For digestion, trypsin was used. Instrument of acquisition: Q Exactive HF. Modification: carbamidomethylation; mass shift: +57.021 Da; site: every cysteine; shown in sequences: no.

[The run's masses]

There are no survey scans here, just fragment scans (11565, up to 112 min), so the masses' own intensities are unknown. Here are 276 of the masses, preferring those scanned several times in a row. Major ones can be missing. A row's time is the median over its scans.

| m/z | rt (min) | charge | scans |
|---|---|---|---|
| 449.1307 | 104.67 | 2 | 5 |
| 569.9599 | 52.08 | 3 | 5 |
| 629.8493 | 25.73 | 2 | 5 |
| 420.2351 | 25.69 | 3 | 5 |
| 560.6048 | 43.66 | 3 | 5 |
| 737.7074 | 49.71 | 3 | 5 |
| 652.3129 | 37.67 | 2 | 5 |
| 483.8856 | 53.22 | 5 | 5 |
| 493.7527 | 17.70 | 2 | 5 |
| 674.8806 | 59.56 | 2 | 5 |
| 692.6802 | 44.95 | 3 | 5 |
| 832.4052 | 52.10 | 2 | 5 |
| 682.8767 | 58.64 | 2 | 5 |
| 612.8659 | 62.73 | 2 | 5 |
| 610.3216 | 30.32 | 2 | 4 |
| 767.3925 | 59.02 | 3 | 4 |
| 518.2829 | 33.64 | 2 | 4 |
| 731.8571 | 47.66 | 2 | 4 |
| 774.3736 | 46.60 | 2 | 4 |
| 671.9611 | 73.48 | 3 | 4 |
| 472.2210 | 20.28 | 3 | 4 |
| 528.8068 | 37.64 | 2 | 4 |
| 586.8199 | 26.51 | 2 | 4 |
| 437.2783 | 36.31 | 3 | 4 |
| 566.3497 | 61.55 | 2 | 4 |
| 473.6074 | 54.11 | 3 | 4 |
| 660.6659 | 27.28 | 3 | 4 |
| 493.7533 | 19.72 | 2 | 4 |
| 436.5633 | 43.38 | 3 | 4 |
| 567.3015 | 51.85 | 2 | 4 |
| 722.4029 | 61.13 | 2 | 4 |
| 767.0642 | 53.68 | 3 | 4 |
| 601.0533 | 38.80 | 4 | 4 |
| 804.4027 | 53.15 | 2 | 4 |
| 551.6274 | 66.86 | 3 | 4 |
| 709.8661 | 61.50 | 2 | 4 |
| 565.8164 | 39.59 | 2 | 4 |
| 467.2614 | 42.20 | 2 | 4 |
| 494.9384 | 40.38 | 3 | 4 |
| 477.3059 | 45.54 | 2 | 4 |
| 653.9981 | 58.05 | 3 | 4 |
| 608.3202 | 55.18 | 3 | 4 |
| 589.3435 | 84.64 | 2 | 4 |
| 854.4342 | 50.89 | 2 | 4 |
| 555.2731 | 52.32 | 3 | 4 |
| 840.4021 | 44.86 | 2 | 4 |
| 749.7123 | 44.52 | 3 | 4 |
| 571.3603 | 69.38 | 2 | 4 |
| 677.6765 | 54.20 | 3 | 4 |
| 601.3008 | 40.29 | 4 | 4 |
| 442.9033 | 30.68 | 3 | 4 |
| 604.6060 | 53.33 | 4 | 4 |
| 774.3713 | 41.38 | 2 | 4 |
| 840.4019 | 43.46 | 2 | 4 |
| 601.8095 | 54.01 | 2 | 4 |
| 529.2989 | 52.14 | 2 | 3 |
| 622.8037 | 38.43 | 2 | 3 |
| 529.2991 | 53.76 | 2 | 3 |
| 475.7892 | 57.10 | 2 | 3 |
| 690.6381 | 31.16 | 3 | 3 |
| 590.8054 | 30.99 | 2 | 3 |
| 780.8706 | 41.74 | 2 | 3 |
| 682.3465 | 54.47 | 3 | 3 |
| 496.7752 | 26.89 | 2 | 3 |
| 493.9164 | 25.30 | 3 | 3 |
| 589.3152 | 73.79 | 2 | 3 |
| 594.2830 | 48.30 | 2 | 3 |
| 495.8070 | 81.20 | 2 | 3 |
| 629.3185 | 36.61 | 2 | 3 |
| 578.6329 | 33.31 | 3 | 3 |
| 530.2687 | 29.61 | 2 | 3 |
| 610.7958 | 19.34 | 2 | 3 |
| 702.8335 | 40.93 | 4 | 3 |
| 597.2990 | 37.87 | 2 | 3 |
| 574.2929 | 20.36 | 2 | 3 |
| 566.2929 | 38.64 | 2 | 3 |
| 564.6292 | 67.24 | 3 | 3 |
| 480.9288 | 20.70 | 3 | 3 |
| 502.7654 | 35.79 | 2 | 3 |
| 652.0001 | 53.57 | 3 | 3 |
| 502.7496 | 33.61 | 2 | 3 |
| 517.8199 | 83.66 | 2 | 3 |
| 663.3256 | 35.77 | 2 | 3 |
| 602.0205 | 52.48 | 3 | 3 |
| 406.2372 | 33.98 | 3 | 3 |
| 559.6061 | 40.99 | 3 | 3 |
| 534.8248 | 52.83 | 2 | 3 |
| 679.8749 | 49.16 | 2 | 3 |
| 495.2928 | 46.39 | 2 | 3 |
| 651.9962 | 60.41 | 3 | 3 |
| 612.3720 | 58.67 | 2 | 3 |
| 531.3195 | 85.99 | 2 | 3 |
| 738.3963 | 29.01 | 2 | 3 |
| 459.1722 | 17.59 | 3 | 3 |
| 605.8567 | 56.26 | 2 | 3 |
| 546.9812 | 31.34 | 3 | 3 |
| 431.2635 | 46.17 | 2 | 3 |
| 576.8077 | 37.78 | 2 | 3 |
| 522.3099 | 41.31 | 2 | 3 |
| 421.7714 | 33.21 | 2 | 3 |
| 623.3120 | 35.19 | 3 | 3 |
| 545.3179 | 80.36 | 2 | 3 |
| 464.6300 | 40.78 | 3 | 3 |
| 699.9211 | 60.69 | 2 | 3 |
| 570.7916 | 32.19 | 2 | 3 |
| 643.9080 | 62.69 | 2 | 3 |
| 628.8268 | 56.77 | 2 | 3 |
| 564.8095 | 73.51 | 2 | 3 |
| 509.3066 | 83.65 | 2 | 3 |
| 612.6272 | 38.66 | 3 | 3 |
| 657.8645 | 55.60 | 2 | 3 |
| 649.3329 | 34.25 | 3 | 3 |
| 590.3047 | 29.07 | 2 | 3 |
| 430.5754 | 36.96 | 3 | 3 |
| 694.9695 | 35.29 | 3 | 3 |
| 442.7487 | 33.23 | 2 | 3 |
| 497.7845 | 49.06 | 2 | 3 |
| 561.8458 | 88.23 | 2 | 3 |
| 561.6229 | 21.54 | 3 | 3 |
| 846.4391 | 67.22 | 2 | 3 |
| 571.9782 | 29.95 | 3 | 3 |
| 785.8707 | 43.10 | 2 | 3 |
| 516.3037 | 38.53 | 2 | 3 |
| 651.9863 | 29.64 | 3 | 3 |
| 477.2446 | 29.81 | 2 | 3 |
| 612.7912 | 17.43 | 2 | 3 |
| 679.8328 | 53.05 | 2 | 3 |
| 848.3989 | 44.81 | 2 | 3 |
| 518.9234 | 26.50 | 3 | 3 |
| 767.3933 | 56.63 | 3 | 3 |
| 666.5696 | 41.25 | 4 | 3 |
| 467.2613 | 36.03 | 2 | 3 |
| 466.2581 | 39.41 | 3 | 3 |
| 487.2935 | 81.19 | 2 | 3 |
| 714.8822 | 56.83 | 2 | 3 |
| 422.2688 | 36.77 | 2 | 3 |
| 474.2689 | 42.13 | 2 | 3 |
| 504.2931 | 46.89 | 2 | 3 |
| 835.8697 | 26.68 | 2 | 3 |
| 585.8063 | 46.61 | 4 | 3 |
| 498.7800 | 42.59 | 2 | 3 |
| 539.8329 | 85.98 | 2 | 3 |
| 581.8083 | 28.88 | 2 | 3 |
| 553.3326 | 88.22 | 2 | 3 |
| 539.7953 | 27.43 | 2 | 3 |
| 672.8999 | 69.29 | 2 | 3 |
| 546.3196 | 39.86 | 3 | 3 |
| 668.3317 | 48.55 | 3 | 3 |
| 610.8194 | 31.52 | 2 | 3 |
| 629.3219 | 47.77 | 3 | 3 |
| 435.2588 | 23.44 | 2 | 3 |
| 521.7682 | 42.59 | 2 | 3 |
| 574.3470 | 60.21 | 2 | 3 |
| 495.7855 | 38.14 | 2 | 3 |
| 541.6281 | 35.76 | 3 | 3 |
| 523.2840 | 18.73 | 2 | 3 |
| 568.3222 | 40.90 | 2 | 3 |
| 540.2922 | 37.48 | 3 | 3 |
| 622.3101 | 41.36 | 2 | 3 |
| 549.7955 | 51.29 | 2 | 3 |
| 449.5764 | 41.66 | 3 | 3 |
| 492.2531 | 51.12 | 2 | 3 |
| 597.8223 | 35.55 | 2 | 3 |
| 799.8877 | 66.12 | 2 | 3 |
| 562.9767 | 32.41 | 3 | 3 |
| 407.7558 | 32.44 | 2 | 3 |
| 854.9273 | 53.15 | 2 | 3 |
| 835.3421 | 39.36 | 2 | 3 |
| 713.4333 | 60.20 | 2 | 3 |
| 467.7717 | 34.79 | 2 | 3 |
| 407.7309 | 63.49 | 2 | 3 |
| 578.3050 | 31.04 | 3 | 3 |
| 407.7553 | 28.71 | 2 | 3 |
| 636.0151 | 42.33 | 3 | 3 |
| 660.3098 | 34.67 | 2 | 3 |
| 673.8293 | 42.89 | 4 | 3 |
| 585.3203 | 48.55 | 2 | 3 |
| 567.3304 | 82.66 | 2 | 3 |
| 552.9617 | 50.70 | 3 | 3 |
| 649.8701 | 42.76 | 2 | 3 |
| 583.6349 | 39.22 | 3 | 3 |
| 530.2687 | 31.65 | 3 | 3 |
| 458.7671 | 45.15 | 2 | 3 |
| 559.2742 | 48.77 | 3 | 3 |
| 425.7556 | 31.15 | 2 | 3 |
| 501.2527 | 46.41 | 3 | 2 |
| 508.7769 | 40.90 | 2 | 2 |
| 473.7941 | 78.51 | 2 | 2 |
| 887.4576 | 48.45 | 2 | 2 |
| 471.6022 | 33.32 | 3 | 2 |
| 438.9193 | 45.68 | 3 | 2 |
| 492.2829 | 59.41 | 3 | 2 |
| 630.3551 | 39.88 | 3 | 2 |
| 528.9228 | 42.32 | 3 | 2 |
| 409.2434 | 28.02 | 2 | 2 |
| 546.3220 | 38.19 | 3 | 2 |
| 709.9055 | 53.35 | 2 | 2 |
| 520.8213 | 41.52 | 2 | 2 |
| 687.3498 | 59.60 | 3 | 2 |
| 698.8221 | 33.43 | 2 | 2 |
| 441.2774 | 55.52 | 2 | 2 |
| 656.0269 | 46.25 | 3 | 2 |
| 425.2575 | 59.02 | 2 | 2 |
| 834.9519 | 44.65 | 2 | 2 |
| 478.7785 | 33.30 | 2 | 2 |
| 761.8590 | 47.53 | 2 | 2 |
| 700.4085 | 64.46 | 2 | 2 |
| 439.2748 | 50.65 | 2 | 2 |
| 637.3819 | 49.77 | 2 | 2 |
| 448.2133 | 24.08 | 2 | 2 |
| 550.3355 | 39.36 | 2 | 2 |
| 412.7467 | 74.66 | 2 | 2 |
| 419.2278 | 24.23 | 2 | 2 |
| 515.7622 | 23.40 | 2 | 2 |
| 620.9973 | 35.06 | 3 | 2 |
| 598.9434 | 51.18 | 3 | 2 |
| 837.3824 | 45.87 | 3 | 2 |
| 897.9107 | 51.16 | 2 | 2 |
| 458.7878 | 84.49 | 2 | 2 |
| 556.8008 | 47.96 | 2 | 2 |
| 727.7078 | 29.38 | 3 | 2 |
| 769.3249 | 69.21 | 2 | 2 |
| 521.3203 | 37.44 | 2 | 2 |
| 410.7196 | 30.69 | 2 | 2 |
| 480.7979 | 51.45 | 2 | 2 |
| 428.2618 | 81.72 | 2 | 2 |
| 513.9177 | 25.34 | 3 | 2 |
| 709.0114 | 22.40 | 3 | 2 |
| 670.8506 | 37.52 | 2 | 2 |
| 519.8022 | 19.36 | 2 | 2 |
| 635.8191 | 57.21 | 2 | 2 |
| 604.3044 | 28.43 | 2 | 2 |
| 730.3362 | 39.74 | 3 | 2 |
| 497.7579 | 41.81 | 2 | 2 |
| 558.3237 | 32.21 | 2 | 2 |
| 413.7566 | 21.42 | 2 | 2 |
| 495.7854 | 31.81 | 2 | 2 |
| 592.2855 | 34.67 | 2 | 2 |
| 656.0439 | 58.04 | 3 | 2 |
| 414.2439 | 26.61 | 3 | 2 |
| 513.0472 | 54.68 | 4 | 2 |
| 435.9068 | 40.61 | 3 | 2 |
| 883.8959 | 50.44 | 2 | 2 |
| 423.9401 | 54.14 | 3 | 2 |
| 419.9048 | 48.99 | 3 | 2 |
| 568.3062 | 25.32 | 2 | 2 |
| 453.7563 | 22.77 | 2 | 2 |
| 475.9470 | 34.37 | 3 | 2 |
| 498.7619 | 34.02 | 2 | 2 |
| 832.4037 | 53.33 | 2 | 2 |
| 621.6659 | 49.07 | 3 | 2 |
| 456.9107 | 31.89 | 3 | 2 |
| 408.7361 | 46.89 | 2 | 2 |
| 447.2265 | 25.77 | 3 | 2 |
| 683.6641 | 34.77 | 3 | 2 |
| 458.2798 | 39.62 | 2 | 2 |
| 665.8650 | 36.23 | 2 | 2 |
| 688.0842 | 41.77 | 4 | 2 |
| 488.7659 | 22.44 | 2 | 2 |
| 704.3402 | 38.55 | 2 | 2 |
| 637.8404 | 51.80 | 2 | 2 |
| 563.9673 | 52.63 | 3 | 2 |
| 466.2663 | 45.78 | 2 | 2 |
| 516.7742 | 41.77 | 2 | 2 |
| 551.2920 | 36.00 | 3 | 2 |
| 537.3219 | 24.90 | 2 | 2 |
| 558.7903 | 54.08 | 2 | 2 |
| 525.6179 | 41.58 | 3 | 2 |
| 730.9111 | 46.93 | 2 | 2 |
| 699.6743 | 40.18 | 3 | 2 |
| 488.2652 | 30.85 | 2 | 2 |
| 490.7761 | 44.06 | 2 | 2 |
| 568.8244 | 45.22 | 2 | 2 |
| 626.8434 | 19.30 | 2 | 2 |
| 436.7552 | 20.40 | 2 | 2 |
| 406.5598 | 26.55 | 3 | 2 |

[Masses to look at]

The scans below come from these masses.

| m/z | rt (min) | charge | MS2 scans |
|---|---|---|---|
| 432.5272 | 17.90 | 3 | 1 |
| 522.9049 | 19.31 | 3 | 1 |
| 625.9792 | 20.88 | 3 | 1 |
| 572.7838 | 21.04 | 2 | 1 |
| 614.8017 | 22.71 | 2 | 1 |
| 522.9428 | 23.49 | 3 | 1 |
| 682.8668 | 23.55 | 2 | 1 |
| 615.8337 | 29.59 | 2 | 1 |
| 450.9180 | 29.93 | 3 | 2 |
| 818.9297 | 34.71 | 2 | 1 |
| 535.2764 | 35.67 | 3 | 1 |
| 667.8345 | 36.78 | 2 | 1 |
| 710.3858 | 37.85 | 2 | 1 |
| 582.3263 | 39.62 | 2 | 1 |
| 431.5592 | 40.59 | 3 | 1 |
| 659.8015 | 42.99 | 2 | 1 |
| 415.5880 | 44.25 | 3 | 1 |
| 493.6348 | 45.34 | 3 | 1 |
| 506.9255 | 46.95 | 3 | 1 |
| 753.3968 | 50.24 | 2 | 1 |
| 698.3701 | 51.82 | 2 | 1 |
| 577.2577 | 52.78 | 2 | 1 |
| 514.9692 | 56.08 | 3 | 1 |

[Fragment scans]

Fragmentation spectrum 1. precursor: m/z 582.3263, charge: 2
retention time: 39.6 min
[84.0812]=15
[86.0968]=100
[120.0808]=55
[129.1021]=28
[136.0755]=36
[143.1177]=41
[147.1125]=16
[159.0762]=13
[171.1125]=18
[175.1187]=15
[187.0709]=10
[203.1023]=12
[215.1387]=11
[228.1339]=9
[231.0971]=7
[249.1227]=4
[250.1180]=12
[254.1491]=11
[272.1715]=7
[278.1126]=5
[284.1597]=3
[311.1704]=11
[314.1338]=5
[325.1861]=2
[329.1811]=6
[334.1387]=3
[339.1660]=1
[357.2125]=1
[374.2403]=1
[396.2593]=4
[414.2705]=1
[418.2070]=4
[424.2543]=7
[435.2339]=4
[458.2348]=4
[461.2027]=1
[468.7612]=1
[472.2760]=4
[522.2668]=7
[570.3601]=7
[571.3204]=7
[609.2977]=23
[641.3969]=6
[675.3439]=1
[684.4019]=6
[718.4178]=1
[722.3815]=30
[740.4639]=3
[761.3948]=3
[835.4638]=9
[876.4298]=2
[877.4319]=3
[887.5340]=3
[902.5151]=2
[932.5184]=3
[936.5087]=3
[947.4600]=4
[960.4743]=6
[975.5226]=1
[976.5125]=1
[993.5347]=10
Fragment ions: y1 +R at 175.1187 | y3 +PY at 435.2339 | y4 +S at 522.2668 | y5 +S at 609.2977 | y6 +I at 722.3815 | y7 +I at 835.4638 | y8 +T at 936.5087 | y8^2 at 468.7612 | y9 +G at 993.5347 | b2 +GI at 171.1125 | b3 +G at 228.1339 | b4 +T at 329.1811 | y3-NH3 at 418.2070 | y9-H2O at 975.5226 | y9-NH3 at 976.5125 | b4-H2O at 311.1704 | b5-H2O at 424.2543 | a2 at 143.1177 | internal GT at 159.0762 | internal TI at 215.1387 | Imm-L/I at 86.0968 | Imm-Y at 136.0755
Likeliest peptide: GIGTIISSPYR (prob. 99%)

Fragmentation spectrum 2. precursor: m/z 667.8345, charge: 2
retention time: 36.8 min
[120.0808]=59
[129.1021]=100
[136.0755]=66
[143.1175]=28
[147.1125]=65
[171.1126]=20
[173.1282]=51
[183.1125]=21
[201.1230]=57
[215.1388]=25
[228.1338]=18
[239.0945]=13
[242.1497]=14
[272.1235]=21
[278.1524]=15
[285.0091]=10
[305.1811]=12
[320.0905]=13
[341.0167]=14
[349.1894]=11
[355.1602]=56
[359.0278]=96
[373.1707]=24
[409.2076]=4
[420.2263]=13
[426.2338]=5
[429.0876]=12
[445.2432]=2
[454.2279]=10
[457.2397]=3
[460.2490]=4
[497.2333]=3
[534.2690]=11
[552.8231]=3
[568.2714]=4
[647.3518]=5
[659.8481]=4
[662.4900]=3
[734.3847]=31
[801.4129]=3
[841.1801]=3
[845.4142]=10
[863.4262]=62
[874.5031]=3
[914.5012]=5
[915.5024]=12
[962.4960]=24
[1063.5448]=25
Fragment ions: y1 +K at 147.1125 | y2 +M at 278.1524 | y3 +A at 349.1894 | y4 +A at 420.2263 | y5 +N at 534.2690 | y6 +I at 647.3518 | y7 +S at 734.3847 | y8 +E at 863.4262 | y9 +V at 962.4960 | y10 +T at 1063.5448 | b3 +GDV at 272.1235 | b4 +T at 373.1707 | y1-H2O at 129.1021 | y8-H2O at 845.4142 | b4-H2O at 355.1602 | b5-H2O at 454.2279
Likeliest peptide: GDVTVESINAAMK (prob. 99%)

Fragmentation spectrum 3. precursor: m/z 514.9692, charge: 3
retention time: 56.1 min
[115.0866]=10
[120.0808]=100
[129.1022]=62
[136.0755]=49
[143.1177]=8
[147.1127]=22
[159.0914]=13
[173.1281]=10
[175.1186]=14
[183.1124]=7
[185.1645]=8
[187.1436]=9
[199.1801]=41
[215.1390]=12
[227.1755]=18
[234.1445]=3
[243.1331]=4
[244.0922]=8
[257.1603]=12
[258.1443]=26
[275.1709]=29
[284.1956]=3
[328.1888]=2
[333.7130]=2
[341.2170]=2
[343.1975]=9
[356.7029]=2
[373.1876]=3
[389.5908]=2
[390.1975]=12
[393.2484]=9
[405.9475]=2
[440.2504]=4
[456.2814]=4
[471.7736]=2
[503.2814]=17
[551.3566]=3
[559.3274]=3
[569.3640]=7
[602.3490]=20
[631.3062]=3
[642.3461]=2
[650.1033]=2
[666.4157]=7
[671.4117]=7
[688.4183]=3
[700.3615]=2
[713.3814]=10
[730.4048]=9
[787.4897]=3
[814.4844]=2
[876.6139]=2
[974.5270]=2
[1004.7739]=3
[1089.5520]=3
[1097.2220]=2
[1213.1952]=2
Fragment ions: y1 +K at 147.1127 | y2 +Q at 275.1709 | y3 +D at 390.1975 | y4 +L at 503.2814 | y5 +V at 602.3490 | y6 +Q at 730.4048 | y8 +PF at 974.5270 | y9 +D at 1089.5520 | b2 +IL at 227.1755 | b5 +KVD at 569.3640 | b6 +P at 666.4157 | b6^2 at 333.7130 | y1-H2O at 129.1022 | y2-H2O at 257.1603 | y2-NH3 at 258.1443 | y6-NH3 at 713.3814 | y6-H2O^2 at 356.7029 | b5-H2O at 551.3566 | a2 at 199.1801 | internal DQ at 244.0922 | internal VLD at 328.1888 | internal QVL at 341.2170 | internal KVD at 343.1975 | internal PFQ at 373.1876 | internal KVDP at 440.2504 | internal LKVD at 456.2814 | internal PFQVLD at 700.3615 | Imm-F at 120.0808
Likeliest peptide: ILKVDPFQVLDQK (prob. 99%)

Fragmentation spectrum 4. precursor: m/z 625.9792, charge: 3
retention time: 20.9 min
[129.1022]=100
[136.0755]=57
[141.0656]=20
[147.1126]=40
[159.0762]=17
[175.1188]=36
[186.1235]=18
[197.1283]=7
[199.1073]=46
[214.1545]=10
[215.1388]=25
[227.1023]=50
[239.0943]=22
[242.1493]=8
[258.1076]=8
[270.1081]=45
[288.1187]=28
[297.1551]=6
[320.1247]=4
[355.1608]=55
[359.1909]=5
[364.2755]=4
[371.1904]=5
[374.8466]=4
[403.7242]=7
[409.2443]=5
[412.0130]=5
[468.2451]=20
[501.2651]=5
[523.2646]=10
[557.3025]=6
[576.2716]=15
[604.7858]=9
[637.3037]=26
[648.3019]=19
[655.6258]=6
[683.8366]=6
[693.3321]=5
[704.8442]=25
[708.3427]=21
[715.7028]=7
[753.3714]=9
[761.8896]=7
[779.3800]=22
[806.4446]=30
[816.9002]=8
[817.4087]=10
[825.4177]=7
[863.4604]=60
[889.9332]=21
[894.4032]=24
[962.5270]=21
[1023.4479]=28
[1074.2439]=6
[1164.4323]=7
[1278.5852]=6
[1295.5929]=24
Fragment ions: y1 +R at 175.1188 | y4 +NYA at 523.2646 | y5 +N at 637.3037 | y6 +A at 708.3427 | y7 +A at 779.3800 | y8 +D at 894.4032 | y9 +E at 1023.4479 | y10^2 +K at 576.2716 | y11^2 +G at 604.7858 | y12 +S at 1295.5929 | y12^2 at 648.3019 | y13^2 +I at 704.8442 | y15^2 +QL at 825.4177 | y16^2 +E at 889.9332 | b2 +PE at 227.1023 | b3 +Q at 355.1608 | b4 +L at 468.2451 | y15-NH3^2 at 816.9002 | a2 at 199.1073 | internal GK at 186.1235 | internal QL-CO at 214.1545 | internal QL at 242.1493 | internal EQ at 258.1076 | internal EQL at 371.1904 | Imm-Y at 136.0755 | y15-NH3^2 M+1 at 817.4087
Likeliest peptide: PEQLISGKEDAANNYAR (prob. 99%)

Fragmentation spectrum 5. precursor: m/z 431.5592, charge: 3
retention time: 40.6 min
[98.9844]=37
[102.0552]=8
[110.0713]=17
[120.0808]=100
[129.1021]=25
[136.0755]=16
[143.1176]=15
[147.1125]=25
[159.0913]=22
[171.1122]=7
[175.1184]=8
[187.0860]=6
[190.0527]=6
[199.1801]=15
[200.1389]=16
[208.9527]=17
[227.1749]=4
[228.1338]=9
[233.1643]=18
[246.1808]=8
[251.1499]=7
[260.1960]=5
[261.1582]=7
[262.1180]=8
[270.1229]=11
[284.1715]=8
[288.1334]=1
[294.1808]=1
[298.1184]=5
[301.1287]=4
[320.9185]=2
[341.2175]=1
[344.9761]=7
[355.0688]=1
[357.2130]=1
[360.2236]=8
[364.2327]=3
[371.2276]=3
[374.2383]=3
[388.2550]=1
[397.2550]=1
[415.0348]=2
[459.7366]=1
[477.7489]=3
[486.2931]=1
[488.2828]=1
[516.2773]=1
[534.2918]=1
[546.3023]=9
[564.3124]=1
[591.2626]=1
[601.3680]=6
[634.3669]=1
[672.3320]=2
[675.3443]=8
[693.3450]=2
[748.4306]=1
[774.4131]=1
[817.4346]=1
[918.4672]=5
Fragment ions: y1 +K at 147.1125 | y2 +H at 284.1715 | y3 +L at 397.2550 | y5 +DY at 675.3443 | y6 +V at 774.4131 | y8 +GS at 918.4672 | y8^2 at 459.7366 | y9^2 +L at 516.2773 | b2 +FN at 262.1180 | y1-H2O at 129.1021 | internal LGSV at 357.2130 | Imm-H at 110.0713 | Imm-F at 120.0808 | Imm-Y at 136.0755
Likeliest peptide: FNLGSVDYLHK (prob. 99%)

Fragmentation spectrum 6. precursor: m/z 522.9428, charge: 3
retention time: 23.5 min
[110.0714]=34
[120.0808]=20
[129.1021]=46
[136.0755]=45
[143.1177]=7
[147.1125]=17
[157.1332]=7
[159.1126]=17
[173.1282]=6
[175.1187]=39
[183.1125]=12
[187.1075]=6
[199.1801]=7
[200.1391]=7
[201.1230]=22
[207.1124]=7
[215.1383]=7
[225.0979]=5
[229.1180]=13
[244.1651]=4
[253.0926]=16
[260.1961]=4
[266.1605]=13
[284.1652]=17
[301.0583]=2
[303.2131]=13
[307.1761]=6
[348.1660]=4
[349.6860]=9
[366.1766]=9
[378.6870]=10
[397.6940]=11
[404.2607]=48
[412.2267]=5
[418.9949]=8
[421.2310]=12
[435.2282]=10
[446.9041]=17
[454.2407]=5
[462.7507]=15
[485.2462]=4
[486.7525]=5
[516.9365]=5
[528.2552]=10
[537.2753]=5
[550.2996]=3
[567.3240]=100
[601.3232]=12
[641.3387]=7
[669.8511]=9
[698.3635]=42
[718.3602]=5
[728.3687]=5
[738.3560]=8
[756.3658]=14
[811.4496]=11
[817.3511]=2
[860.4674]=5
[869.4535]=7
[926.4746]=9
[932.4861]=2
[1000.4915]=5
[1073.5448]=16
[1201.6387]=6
Fragment ions: y1 +R at 175.1187 | y5 at 698.3635 | y5^2 at 349.6860 | y6 +L at 811.4496 | y7 +D at 926.4746 | y8 +F at 1073.5448 | y8^2 at 537.2753 | y9 +K at 1201.6387 | y9^2 at 601.3232 | y10^2 +H at 669.8511 | y10^3 at 446.9041 | y11^3 +D at 485.2462 | b2 +LD at 229.1180 | b3 +H at 366.1766 | b5 +KF at 641.3387 | b6 +D at 756.3658 | b6^2 at 378.6870 | b7 +L at 869.4535 | b7^2 at 435.2282 | y11-H2O^2 at 718.3602 | b3-H2O at 348.1660 | b6-H2O at 738.3560 | a2 at 201.1230 | a6 at 728.3687 | precursor-H2O^3 at 516.9365 | internal DH-CO at 225.0979 | internal DH at 253.0926 | internal HK at 266.1605 | internal DHKF at 528.2552 | Imm-H at 110.0714 | Imm-F at 120.0808 | Imm-Y at 136.0755
Likeliest peptide: LDHKFDLM(ox)YAK(me)R (prob. 35%); alternatively IDHKFDLM(ox)YAK(me)R (prob. 35%)
Mass alone cannot separate the I and L versions.

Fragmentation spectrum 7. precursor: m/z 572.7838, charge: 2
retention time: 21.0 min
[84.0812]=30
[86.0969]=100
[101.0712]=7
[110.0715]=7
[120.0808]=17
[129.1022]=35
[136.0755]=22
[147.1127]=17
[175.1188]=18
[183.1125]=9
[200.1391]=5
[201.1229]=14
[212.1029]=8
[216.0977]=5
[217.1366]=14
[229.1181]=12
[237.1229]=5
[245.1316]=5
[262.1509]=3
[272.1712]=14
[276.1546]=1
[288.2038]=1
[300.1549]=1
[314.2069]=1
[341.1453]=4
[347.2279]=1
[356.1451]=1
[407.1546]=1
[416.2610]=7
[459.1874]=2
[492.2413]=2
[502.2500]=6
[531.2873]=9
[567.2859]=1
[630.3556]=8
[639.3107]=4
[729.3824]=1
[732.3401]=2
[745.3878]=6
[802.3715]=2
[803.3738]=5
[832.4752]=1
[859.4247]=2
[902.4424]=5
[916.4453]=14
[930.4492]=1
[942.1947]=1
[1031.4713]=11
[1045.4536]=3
Fragment ions: y1 +R at 175.1188 | y2 +I at 288.2038 | y3 +Q at 416.2610 | y4 +D at 531.2873 | y5 +V at 630.3556 | y6 +D at 745.3878 | y7 +N at 859.4247 | y8 +G at 916.4453 | y9 +D at 1031.4713 | b2 +ID at 229.1181 | a2 at 201.1229 | Imm-L/I at 86.0969 | Imm-Q at 101.0712
Likeliest peptide: IDGNDVDQIR (prob. 99%)

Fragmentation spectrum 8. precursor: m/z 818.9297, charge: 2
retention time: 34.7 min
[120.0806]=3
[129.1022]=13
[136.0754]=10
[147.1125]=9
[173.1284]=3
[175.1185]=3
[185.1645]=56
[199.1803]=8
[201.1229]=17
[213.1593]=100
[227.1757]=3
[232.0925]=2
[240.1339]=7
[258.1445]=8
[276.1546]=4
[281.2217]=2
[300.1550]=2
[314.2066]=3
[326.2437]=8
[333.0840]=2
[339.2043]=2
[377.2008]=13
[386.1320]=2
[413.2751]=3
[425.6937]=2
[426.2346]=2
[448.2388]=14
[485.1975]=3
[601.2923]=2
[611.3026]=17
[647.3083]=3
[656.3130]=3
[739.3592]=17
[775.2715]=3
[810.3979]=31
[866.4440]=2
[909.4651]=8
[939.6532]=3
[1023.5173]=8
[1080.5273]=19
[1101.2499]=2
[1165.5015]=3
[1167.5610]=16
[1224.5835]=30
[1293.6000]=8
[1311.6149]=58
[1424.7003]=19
Fragment ions: y1 +K at 147.1125 | y2 +E at 276.1546 | y3 +T at 377.2008 | y4 +A at 448.2388 | y5 +Y at 611.3026 | y6 +Q at 739.3592 | y7 +A at 810.3979 | y8 +V at 909.4651 | y9 +N at 1023.5173 | y10 +G at 1080.5273 | y11 +S at 1167.5610 | y12 +G at 1224.5835 | y13 +S at 1311.6149 | y13^2 at 656.3130 | y14 +I at 1424.7003 | b2 +VL at 213.1593 | b3 +I at 326.2437 | b4 +S at 413.2751 | y1-H2O at 129.1022 | y2-H2O at 258.1445 | y13-H2O at 1293.6000 | y13-H2O^2 at 647.3083 | a2 at 185.1645 | internal IS-CO at 173.1284 | internal LI-CO at 199.1803 | internal IS at 201.1229 | internal LI at 227.1757 | internal SGS at 232.0925 | internal LIS at 314.2066 | Imm-Y at 136.0754
Likeliest peptide: VLISGSGNVAQYATEK (prob. 99%)

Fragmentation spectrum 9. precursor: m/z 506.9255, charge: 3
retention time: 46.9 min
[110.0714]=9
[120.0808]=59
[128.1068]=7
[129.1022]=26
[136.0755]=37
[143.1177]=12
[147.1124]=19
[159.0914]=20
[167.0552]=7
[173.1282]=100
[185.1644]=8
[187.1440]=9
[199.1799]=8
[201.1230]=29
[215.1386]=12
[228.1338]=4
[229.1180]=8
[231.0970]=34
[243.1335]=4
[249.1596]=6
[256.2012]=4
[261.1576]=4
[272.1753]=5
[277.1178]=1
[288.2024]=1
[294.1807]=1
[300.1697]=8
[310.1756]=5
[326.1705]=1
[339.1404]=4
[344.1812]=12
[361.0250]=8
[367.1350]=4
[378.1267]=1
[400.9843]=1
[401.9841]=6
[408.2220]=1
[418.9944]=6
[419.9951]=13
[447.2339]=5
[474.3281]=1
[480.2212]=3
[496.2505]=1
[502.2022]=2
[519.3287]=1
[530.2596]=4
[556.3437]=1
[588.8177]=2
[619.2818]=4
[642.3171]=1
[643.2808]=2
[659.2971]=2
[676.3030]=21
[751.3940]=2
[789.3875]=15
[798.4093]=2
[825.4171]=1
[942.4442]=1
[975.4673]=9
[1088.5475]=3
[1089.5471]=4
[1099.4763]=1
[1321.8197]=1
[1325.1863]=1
Fragment ions: y1 +K at 147.1124 | y2 +Y at 310.1756 | y3 +H at 447.2339 | y5 +GD at 619.2818 | y6 +G at 676.3030 | y7 +L at 789.3875 | y8 +W at 975.4673 | y9 +L at 1088.5475 | b2 +SI at 201.1230 | y1-H2O at 129.1022 | a2 at 173.1282 | internal IT-CO at 187.1440 | internal IT at 215.1386 | internal LGG at 228.1338 | internal TE at 231.0970 | internal EL at 243.1335 | internal LW-CO at 272.1753 | internal LW at 300.1697 | internal ITE-H2O at 326.1705 | internal ITE at 344.1812 | internal GGDH at 367.1350 | internal TELW at 530.2596 | Imm-H at 110.0714 | Imm-Y at 136.0755 | Imm-W at 159.0914 | y9 M+1 at 1089.5471
Likeliest peptide: SITELWLGGDHYK (prob. 99%)

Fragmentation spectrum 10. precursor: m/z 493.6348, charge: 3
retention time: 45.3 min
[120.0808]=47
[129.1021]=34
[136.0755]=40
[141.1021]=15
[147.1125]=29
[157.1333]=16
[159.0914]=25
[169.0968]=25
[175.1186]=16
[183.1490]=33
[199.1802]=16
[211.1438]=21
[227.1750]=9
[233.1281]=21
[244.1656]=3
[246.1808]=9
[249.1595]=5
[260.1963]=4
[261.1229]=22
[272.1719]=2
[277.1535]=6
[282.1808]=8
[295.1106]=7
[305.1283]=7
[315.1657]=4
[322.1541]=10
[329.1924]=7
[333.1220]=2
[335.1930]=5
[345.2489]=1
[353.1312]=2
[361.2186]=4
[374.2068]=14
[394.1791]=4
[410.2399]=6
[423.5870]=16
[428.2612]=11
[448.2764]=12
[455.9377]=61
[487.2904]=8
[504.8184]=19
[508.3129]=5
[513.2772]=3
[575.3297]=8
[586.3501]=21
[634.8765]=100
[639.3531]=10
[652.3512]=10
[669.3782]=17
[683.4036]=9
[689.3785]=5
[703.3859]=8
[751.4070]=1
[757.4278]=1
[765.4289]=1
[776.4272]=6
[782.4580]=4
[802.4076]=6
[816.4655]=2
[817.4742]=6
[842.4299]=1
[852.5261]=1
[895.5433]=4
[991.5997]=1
Fragment ions: y1 +R at 175.1186 | y3 +PG at 329.1924 | y6 +PSR at 669.3782 | y6^2 at 335.1930 | y7 +L at 782.4580 | y8 +L at 895.5433 | y8^2 at 448.2764 | y9^2 +L at 504.8184 | y10^2 +Y at 586.3501 | y11^2 +P at 634.8765 | y11^3 at 423.5870 | y12^2 +P at 683.4036 | y12^3 at 455.9377 | b2 +IP at 211.1438 | y6-NH3 at 652.3512 | y7-NH3 at 765.4289 | y9-NH3 at 991.5997 | a2 at 183.1490 | internal PYL at 374.2068 | internal PYLL at 487.2904 | Imm-Y at 136.0755
Likeliest peptide: IPPYLLLPSRPGR (prob. 99%)

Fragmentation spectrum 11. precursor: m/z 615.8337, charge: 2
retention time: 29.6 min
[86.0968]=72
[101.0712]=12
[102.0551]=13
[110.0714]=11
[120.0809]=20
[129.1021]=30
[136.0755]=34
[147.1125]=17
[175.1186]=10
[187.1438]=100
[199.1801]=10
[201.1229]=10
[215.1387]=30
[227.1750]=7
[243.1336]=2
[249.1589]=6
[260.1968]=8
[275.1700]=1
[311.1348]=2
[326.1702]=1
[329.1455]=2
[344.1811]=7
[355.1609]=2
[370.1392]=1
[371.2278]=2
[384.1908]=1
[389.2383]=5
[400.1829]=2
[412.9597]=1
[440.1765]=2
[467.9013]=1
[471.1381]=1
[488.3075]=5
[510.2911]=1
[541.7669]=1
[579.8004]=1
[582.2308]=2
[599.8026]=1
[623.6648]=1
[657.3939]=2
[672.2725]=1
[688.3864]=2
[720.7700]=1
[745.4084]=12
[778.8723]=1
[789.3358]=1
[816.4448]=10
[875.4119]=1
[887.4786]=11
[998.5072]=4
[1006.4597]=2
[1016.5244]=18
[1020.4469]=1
Fragment ions: y1 +K at 147.1125 | y2 +L at 260.1968 | y3 +E at 389.2383 | y4 +V at 488.3075 | y6 +AE at 688.3864 | y7 +G at 745.4084 | y8 +A at 816.4448 | y9 +A at 887.4786 | y10 +E at 1016.5244 | b2 +TI at 215.1387 | b3 +E at 344.1811 | y1-H2O at 129.1021 | y3-H2O at 371.2278 | y10-H2O at 998.5072 | b3-H2O at 326.1702 | a2 at 187.1438 | internal IE at 243.1336 | internal EAAG at 329.1455 | Imm-L/I at 86.0968 | Imm-E at 102.0551
Likeliest peptide: TIEAAGAEVELK (prob. 99%)

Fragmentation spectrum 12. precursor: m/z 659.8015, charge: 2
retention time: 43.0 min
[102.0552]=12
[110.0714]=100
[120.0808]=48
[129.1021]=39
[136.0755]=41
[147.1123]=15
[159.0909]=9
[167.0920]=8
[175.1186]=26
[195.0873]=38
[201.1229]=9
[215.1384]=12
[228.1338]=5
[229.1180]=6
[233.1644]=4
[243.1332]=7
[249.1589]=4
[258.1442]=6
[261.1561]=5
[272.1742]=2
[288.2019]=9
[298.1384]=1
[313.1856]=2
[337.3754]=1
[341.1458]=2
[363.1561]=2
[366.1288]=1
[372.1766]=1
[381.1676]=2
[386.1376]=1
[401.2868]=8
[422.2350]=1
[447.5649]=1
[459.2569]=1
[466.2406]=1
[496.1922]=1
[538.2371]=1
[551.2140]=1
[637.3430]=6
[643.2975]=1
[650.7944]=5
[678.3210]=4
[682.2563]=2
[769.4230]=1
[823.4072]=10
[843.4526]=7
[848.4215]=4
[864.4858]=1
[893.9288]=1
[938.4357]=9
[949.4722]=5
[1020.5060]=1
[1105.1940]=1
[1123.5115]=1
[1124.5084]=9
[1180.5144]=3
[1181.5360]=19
Fragment ions: y1 +R at 175.1186 | y2 +L at 288.2019 | y4 +WY at 637.3430 | y6 +GE at 823.4072 | y7 +D at 938.4357 | y8 +W at 1124.5084 | y9 +G at 1181.5360 | b2 +HG at 195.0873 | b3 +W at 381.1676 | b4 +D at 496.1922 | b6 +GE at 682.2563 | b3-H2O at 363.1561 | a2 at 167.0920 | precursor-H2O^2 at 650.7944 | Imm-E at 102.0552 | Imm-H at 110.0714 | Imm-Y at 136.0755 | Imm-W at 159.0909
Likeliest peptide: HGWDGEWYLR (prob. 99%)

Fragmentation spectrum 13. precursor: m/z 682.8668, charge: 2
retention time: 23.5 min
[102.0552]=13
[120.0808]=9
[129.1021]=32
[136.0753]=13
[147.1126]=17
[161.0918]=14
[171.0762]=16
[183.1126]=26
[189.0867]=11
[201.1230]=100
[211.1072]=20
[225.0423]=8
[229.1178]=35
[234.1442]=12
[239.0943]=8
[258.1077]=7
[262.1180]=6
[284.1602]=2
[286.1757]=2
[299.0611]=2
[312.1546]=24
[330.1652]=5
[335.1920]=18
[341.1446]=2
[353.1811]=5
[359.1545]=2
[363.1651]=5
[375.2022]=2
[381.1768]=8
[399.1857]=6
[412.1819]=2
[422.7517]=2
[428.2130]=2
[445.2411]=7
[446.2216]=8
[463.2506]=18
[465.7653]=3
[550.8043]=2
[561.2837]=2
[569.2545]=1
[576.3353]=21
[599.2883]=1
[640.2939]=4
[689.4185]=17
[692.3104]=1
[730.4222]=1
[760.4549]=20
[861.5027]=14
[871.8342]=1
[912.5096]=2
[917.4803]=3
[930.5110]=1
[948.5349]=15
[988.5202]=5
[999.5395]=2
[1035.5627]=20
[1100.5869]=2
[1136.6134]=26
Fragment ions: y1 +K at 147.1126 | y2 +S at 234.1442 | y3 +T at 335.1920 | y4 +Q at 463.2506 | y5 +I at 576.3353 | y6 +L at 689.4185 | y7 +A at 760.4549 | y8 +T at 861.5027 | y9 +S at 948.5349 | y10 +S at 1035.5627 | y11 +T at 1136.6134 | b2 +EV at 229.1178 | b3 +T at 330.1652 | y1-H2O at 129.1021 | y4-H2O at 445.2411 | y4-NH3 at 446.2216 | y9-H2O^2 at 465.7653 | b2-H2O at 211.1072 | b3-H2O at 312.1546 | b4-H2O at 399.1857 | a1 at 102.0552 | a2 at 201.1230 | internal TS-CO at 161.0918 | internal TS-H2O at 171.0762 | internal TS at 189.0867 | internal TAL at 286.1757
Likeliest peptide: EVTSSTALIQTSK (prob. 99%)

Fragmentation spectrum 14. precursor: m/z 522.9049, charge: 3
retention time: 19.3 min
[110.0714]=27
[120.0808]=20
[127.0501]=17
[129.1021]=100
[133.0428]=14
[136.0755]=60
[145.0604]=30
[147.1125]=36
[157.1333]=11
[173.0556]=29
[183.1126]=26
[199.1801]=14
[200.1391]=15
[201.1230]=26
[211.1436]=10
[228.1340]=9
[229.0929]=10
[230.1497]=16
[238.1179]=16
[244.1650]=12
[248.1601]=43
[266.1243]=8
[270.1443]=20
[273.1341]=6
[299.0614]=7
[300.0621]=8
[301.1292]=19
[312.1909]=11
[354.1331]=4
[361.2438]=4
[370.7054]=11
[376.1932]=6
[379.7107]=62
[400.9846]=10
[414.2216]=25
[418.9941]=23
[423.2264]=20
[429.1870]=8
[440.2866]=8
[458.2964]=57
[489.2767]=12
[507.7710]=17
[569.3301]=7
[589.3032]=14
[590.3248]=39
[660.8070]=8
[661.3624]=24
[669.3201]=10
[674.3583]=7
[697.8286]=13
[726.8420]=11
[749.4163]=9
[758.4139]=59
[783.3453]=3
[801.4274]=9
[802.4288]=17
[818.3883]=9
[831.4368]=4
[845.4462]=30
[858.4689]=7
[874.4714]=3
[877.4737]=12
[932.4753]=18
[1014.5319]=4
Fragment ions: y1 +K at 147.1125 | y2 +T at 248.1601 | y3 +L at 361.2438 | y4 +P at 458.2964 | y6 +YQ at 749.4163 | y7 +Q at 877.4737 | y8 +H at 1014.5319 | y8^2 at 507.7710 | y9^2 +Y at 589.3032 | y10^2 +C at 669.3201 | y11^2 +G at 697.8286 | b2 +DG at 173.0556 | y1-H2O at 129.1021 | y2-H2O at 230.1497 | y4-H2O at 440.2866 | y5-NH3 at 569.3301 | y10-NH3^2 at 660.8070 | a2 at 145.0604 | internal PLT at 312.1909 | internal YHQ at 429.1870 | Imm-H at 110.0714 | Imm-C(cam) at 133.0428 | Imm-Y at 136.0755
Likeliest peptide: DGGCYHQYQPLTK (prob. 99%)

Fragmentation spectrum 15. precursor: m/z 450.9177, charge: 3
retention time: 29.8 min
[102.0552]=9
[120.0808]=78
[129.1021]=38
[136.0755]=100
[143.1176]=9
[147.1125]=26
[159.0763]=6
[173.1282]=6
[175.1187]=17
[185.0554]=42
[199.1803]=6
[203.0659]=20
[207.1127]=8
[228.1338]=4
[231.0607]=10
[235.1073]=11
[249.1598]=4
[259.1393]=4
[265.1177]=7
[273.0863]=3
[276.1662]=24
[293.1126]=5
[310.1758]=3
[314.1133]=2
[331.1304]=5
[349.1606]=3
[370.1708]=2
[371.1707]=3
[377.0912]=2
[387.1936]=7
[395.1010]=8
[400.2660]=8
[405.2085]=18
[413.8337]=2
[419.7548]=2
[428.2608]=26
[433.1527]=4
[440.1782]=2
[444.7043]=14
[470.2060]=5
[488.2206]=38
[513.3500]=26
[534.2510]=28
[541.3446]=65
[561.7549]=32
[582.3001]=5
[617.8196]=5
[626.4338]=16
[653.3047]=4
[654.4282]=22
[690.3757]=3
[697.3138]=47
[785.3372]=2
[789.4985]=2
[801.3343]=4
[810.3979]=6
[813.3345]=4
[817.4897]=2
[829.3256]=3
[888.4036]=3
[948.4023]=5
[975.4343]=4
Fragment ions: y1 +R at 175.1187 | y2 +T at 276.1662 | y3 +E at 405.2085 | y4 +E at 534.2510 | y5 +Y at 697.3138 | y5^2 at 349.1606 | y6 +I at 810.3979 | b4 at 428.2608 | b5 +L at 541.3446 | b6 +I at 654.4282 | b7 +Y at 817.4897 | y2-NH3 at 259.1393 | y3-H2O at 387.1936 | y10-NH3^2 at 582.3001 | a4 at 400.2660 | a5 at 513.3500 | a6 at 626.4338 | a7 at 789.4985 | internal YE-CO at 265.1177 | internal YE at 293.1126 | Imm-E at 102.0552 | Imm-Y at 136.0755
Likeliest peptide: R(me)ISGLIYEETR (prob. 85%)

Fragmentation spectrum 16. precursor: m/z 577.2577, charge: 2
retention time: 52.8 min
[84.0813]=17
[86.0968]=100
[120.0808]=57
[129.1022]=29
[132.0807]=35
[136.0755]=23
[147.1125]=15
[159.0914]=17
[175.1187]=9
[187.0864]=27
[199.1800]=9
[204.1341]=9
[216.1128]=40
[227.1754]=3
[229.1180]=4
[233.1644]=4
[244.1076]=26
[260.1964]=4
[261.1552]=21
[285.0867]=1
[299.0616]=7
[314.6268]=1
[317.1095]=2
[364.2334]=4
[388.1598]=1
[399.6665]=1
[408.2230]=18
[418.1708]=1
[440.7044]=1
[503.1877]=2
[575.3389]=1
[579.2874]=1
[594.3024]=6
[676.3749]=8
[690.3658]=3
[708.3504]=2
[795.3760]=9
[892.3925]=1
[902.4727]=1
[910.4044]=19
Fragment ions: y1 +K at 147.1125 | y2 +G at 204.1341 | y3 +G at 261.1552 | y4 +F at 408.2230 | y5 +W at 594.3024 | y6 +N at 708.3504 | y7 +S at 795.3760 | y8 +D at 910.4044 | b2 +GW at 244.1076 | y1-H2O at 129.1022 | y8-H2O at 892.3925 | a2 at 216.1128 | internal DSN at 317.1095 | internal SNW at 388.1598 | internal WDSN at 503.1877 | Imm-K-NH3 at 84.0813 | Imm-F at 120.0808 | Imm-W at 159.0914
Likeliest peptide: GWDSNWFGGK (prob. 99%)

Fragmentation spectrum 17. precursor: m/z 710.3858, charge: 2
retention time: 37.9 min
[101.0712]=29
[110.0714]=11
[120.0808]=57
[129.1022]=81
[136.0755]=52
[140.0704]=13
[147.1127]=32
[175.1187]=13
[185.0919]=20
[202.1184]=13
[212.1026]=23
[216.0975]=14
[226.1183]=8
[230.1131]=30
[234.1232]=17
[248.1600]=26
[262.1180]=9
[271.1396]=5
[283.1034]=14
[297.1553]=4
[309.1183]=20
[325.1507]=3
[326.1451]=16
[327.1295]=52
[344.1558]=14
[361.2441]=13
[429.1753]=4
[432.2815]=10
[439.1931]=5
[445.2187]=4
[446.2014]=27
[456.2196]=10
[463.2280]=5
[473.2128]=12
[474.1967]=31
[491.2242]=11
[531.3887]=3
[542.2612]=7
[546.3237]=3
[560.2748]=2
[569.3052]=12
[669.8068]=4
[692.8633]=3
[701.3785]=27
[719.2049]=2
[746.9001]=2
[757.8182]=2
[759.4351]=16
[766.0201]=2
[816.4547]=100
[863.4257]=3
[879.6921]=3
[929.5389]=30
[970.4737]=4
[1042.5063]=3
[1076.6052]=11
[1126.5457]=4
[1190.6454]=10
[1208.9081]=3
Fragment ions: y1 +K at 147.1127 | y2 +T at 248.1600 | y3 +I at 361.2441 | y4 +A at 432.2815 | y5 +N at 546.3237 | y8 +GGV at 759.4351 | y9 +G at 816.4547 | y10 +I at 929.5389 | y11 +F at 1076.6052 | y12 +N at 1190.6454 | b2 +QT at 230.1131 | b3 +N at 344.1558 | b4 +F at 491.2242 | y1-H2O at 129.1022 | b2-H2O at 212.1026 | b3-H2O at 326.1451 | b3-NH3 at 327.1295 | b4-H2O at 473.2128 | b4-NH3 at 474.1967 | b10-H2O at 970.4737 | a1 at 101.0712 | a2 at 202.1184 | a4 at 463.2280 | precursor-H2O^2 at 701.3785 | internal TN at 216.0975 | internal NF-CO at 234.1232 | internal NF at 262.1180 | internal GVN at 271.1396 | Imm-F at 120.0808
Likeliest peptide: QTNFIGGGVNAITK (prob. 99%)

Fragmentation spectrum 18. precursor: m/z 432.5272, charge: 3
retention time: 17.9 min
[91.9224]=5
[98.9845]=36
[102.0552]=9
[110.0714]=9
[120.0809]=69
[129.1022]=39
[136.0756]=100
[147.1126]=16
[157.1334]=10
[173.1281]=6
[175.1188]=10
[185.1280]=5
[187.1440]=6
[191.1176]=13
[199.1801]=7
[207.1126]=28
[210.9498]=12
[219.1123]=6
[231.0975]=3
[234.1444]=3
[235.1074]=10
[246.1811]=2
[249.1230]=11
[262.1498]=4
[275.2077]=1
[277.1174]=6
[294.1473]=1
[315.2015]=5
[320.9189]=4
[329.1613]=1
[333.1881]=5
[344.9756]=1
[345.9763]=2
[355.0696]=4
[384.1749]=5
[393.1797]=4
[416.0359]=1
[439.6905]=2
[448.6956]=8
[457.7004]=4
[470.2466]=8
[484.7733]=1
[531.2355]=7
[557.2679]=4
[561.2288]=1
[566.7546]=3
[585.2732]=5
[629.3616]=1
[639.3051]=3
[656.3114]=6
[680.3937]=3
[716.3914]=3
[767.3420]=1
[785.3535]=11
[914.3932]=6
Fragment ions: y1 +R at 175.1188 | y2 +S at 262.1498 | y3 +A at 333.1881 | y4 +H at 470.2466 | y5 +D at 585.2732 | y6 +A at 656.3114 | y7 +E at 785.3535 | y7^2 at 393.1797 | y8 +E at 914.3932 | y8^2 at 457.7004 | y9^2 +F at 531.2355 | y10^2 +A at 566.7546 | b2 +YA at 235.1074 | b10^2 at 561.2288 | y7-H2O at 767.3420 | y7-H2O^2 at 384.1749 | y8-H2O^2 at 448.6956 | a2 at 207.1126 | internal AF-CO at 191.1176 | internal AF at 219.1123 | internal FE-CO at 249.1230 | internal FE at 277.1174 | Imm-E at 102.0552 | Imm-H at 110.0714 | Imm-F at 120.0809 | Imm-Y at 136.0756
Likeliest peptide: YAFEEADHASR (prob. 99%)

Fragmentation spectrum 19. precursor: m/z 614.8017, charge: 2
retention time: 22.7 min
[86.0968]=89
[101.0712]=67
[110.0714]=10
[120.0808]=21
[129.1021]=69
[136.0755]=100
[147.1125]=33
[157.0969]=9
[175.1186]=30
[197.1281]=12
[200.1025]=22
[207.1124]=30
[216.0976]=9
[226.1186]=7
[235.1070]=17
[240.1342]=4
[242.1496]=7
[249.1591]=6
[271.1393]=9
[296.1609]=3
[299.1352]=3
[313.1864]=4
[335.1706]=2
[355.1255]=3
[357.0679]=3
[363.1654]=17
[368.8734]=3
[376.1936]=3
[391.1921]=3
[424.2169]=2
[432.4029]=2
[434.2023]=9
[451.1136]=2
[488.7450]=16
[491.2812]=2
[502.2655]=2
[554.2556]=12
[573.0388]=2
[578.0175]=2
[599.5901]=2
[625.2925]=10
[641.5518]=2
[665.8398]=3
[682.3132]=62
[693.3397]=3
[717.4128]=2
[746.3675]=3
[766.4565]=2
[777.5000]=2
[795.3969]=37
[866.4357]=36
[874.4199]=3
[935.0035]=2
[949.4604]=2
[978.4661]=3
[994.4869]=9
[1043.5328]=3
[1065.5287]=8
Fragment ions: y1 +R at 175.1186 | y3 +SE at 391.1921 | y4 +Y at 554.2556 | y5 +A at 625.2925 | y6 +G at 682.3132 | y7 +L at 795.3969 | y8 +A at 866.4357 | y9 +Q at 994.4869 | y10 +A at 1065.5287 | b2 +YA at 235.1070 | b3 +Q at 363.1654 | b4 +A at 434.2023 | y9-H2O^2 at 488.7450 | a2 at 207.1124 | a3 at 335.1706 | internal AQ at 200.1025 | internal ALG at 242.1496 | internal AQA at 271.1393 | internal QAL at 313.1864 | Imm-L/I at 86.0968 | Imm-Q at 101.0712 | Imm-Y at 136.0755
Likeliest peptide: YAQALGAYSER (prob. 99%)

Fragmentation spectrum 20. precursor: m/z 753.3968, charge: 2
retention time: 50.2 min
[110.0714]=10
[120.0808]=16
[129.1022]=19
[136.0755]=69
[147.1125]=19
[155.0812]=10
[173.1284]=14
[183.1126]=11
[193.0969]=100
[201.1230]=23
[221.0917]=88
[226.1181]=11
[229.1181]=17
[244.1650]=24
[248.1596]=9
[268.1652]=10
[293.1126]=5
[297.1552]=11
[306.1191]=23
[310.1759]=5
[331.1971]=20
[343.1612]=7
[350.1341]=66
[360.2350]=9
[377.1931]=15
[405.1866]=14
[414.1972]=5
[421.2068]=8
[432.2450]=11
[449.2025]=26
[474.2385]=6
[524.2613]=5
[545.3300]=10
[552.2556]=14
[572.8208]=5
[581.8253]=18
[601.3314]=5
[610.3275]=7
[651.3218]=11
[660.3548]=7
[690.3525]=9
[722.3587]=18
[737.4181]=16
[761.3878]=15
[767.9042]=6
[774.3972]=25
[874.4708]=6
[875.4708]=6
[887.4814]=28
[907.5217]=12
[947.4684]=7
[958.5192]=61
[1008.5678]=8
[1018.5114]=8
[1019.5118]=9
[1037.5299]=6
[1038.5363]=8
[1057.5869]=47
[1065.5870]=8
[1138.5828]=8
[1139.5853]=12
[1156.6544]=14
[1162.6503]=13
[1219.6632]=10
Fragment ions: y1 +K at 147.1125 | y2 +P at 244.1650 | y3 +S at 331.1971 | y4 +T at 432.2450 | y5 +L at 545.3300 | y6 +D at 660.3548 | y7 +N at 774.3972 | y8 +I at 887.4814 | y9 +A at 958.5192 | y10 +V at 1057.5869 | y11 +V at 1156.6544 | b2 +GY at 221.0917 | b3 +E at 350.1341 | b4 +V at 449.2025 | y1-H2O at 129.1022 | a2 at 193.0969 | a4 at 421.2068 | internal EV-CO at 201.1230 | internal EV at 229.1181 | internal YE at 293.1126 | internal IND at 343.1612 | internal AIND at 414.1972 | Imm-Y at 136.0755
Likeliest peptide: GYEVVAINDLTSPK (prob. 99%)

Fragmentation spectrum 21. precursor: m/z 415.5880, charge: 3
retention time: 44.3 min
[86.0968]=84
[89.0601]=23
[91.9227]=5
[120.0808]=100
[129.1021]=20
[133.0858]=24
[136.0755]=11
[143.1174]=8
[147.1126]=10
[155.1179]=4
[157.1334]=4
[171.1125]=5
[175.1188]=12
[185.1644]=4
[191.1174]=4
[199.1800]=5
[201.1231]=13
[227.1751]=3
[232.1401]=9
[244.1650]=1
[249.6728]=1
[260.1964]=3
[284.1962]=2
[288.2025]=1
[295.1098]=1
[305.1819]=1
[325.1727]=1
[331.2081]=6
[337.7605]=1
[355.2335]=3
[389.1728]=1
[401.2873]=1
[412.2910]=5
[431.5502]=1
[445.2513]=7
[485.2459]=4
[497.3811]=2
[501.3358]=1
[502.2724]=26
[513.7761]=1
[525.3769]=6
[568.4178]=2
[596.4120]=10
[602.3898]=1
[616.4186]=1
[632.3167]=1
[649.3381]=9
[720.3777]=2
Fragment ions: y1 +R at 175.1188 | y2 +G at 232.1401 | y3 +V at 331.2081 | y4 +N at 445.2513 | y5 +G at 502.2724 | y6 +F at 649.3381 | y6^2 at 325.1727 | y7 +A at 720.3777 | b4 at 412.2910 | b5 +L at 525.3769 | b6 +A at 596.4120 | y5-NH3 at 485.2459 | y6-NH3 at 632.3167 | a5 at 497.3811 | a6 at 568.4178 | internal LG-CO at 143.1174 | internal LG at 171.1125 | internal IL-CO at 199.1800 | internal IL at 227.1751 | internal LGI at 284.1962 | internal GILA at 355.2335 | Imm-L/I at 86.0968 | Imm-F at 120.0808
Likeliest peptide: KLGILAFGNVGR (prob. 99%)

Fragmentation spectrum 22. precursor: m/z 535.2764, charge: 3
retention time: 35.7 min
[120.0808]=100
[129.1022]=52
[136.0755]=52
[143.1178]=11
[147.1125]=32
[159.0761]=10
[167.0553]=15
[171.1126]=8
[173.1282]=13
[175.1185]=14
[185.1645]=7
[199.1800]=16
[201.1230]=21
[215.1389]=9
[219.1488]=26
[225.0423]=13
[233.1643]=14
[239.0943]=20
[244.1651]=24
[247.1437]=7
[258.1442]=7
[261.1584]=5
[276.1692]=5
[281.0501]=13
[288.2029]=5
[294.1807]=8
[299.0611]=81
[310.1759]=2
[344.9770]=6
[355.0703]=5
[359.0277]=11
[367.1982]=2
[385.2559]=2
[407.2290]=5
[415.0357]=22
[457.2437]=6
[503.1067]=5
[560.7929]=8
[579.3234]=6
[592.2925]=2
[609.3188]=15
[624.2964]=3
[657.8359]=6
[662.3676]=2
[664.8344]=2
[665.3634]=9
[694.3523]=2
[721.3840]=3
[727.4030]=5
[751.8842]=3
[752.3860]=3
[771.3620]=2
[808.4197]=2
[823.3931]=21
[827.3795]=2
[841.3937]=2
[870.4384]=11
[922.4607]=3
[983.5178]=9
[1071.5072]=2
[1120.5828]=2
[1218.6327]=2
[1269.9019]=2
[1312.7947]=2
Fragment ions: y1 +K at 147.1125 | y2 +F at 294.1807 | y3 +Y at 457.2437 | y7 at 870.4384 | y8 +I at 983.5178 | y9 +H at 1120.5828 | y9^2 at 560.7929 | y10^2 +P at 609.3188 | y13^2 +GVE at 751.8842 | b2 +TG at 159.0761 | b3 +V at 258.1442 | y1-H2O at 129.1022 | y2-H2O at 276.1692 | y11-H2O^2 at 664.8344 | Imm-F at 120.0808 | Imm-Y at 136.0755 | y13^2 M+1 at 752.3860
Likeliest peptide: TGVEPHIGEVQYFK (prob. 99%)

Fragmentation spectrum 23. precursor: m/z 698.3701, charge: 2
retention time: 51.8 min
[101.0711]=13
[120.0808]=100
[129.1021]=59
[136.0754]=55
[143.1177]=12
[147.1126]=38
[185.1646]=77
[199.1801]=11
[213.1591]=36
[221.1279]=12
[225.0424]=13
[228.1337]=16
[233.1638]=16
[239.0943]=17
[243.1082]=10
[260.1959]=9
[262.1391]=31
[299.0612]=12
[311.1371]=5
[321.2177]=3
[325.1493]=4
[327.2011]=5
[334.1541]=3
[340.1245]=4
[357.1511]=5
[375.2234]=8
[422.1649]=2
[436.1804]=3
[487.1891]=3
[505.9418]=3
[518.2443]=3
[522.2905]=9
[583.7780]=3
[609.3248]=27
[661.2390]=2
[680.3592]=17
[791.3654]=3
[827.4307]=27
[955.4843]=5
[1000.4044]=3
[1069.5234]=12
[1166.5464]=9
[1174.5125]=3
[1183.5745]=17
Fragment ions: y1 +K at 147.1126 | y2 +D at 262.1391 | y3 +I at 375.2234 | y4 +F at 522.2905 | y5 +S at 609.3248 | y6 +A at 680.3592 | y7 +F at 827.4307 | y8 +Q at 955.4843 | y9 +N at 1069.5234 | y10 +N at 1183.5745 | b2 +VL at 213.1591 | b3 +N at 327.2011 | y1-H2O at 129.1021 | y10-NH3 at 1166.5464 | y10-NH3^2 at 583.7780 | a2 at 185.1646 | internal LN at 228.1337 | internal NQ at 243.1082 | internal NNQ at 357.1511 | Imm-Q at 101.0711 | Imm-F at 120.0808
Likeliest peptide: VLNNQFASFIDK (prob. 99%)

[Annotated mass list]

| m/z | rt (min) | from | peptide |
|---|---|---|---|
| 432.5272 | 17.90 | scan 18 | YAFEEADHASR |
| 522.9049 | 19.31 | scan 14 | DGGCYHQYQPLTK |
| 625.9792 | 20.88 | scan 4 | PEQLISGKEDAANNYAR |
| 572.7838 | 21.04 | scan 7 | IDGNDVDQIR |
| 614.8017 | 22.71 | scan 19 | YAQALGAYSER |
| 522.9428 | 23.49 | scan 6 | LDHKFDLM(ox)YAK(me)R (only a guess) |
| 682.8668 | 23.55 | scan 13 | EVTSSTALIQTSK |
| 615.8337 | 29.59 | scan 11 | TIEAAGAEVELK |
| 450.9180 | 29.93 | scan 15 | R(me)ISGLIYEETR |
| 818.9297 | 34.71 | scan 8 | VLISGSGNVAQYATEK |
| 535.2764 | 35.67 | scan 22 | TGVEPHIGEVQYFK |
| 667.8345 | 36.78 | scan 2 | GDVTVESINAAMK |
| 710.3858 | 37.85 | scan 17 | QTNFIGGGVNAITK |
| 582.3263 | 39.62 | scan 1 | GIGTIISSPYR |
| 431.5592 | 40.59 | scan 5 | FNLGSVDYLHK |
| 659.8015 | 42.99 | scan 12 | HGWDGEWYLR |
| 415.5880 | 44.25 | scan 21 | KLGILAFGNVGR |
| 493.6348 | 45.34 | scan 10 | IPPYLLLPSRPGR |
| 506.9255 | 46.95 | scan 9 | SITELWLGGDHYK |
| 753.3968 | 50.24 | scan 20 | GYEVVAINDLTSPK |
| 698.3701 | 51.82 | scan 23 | VLNNQFASFIDK |
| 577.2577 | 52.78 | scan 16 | GWDSNWFGGK |
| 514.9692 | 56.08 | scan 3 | ILKVDPFQVLDQK |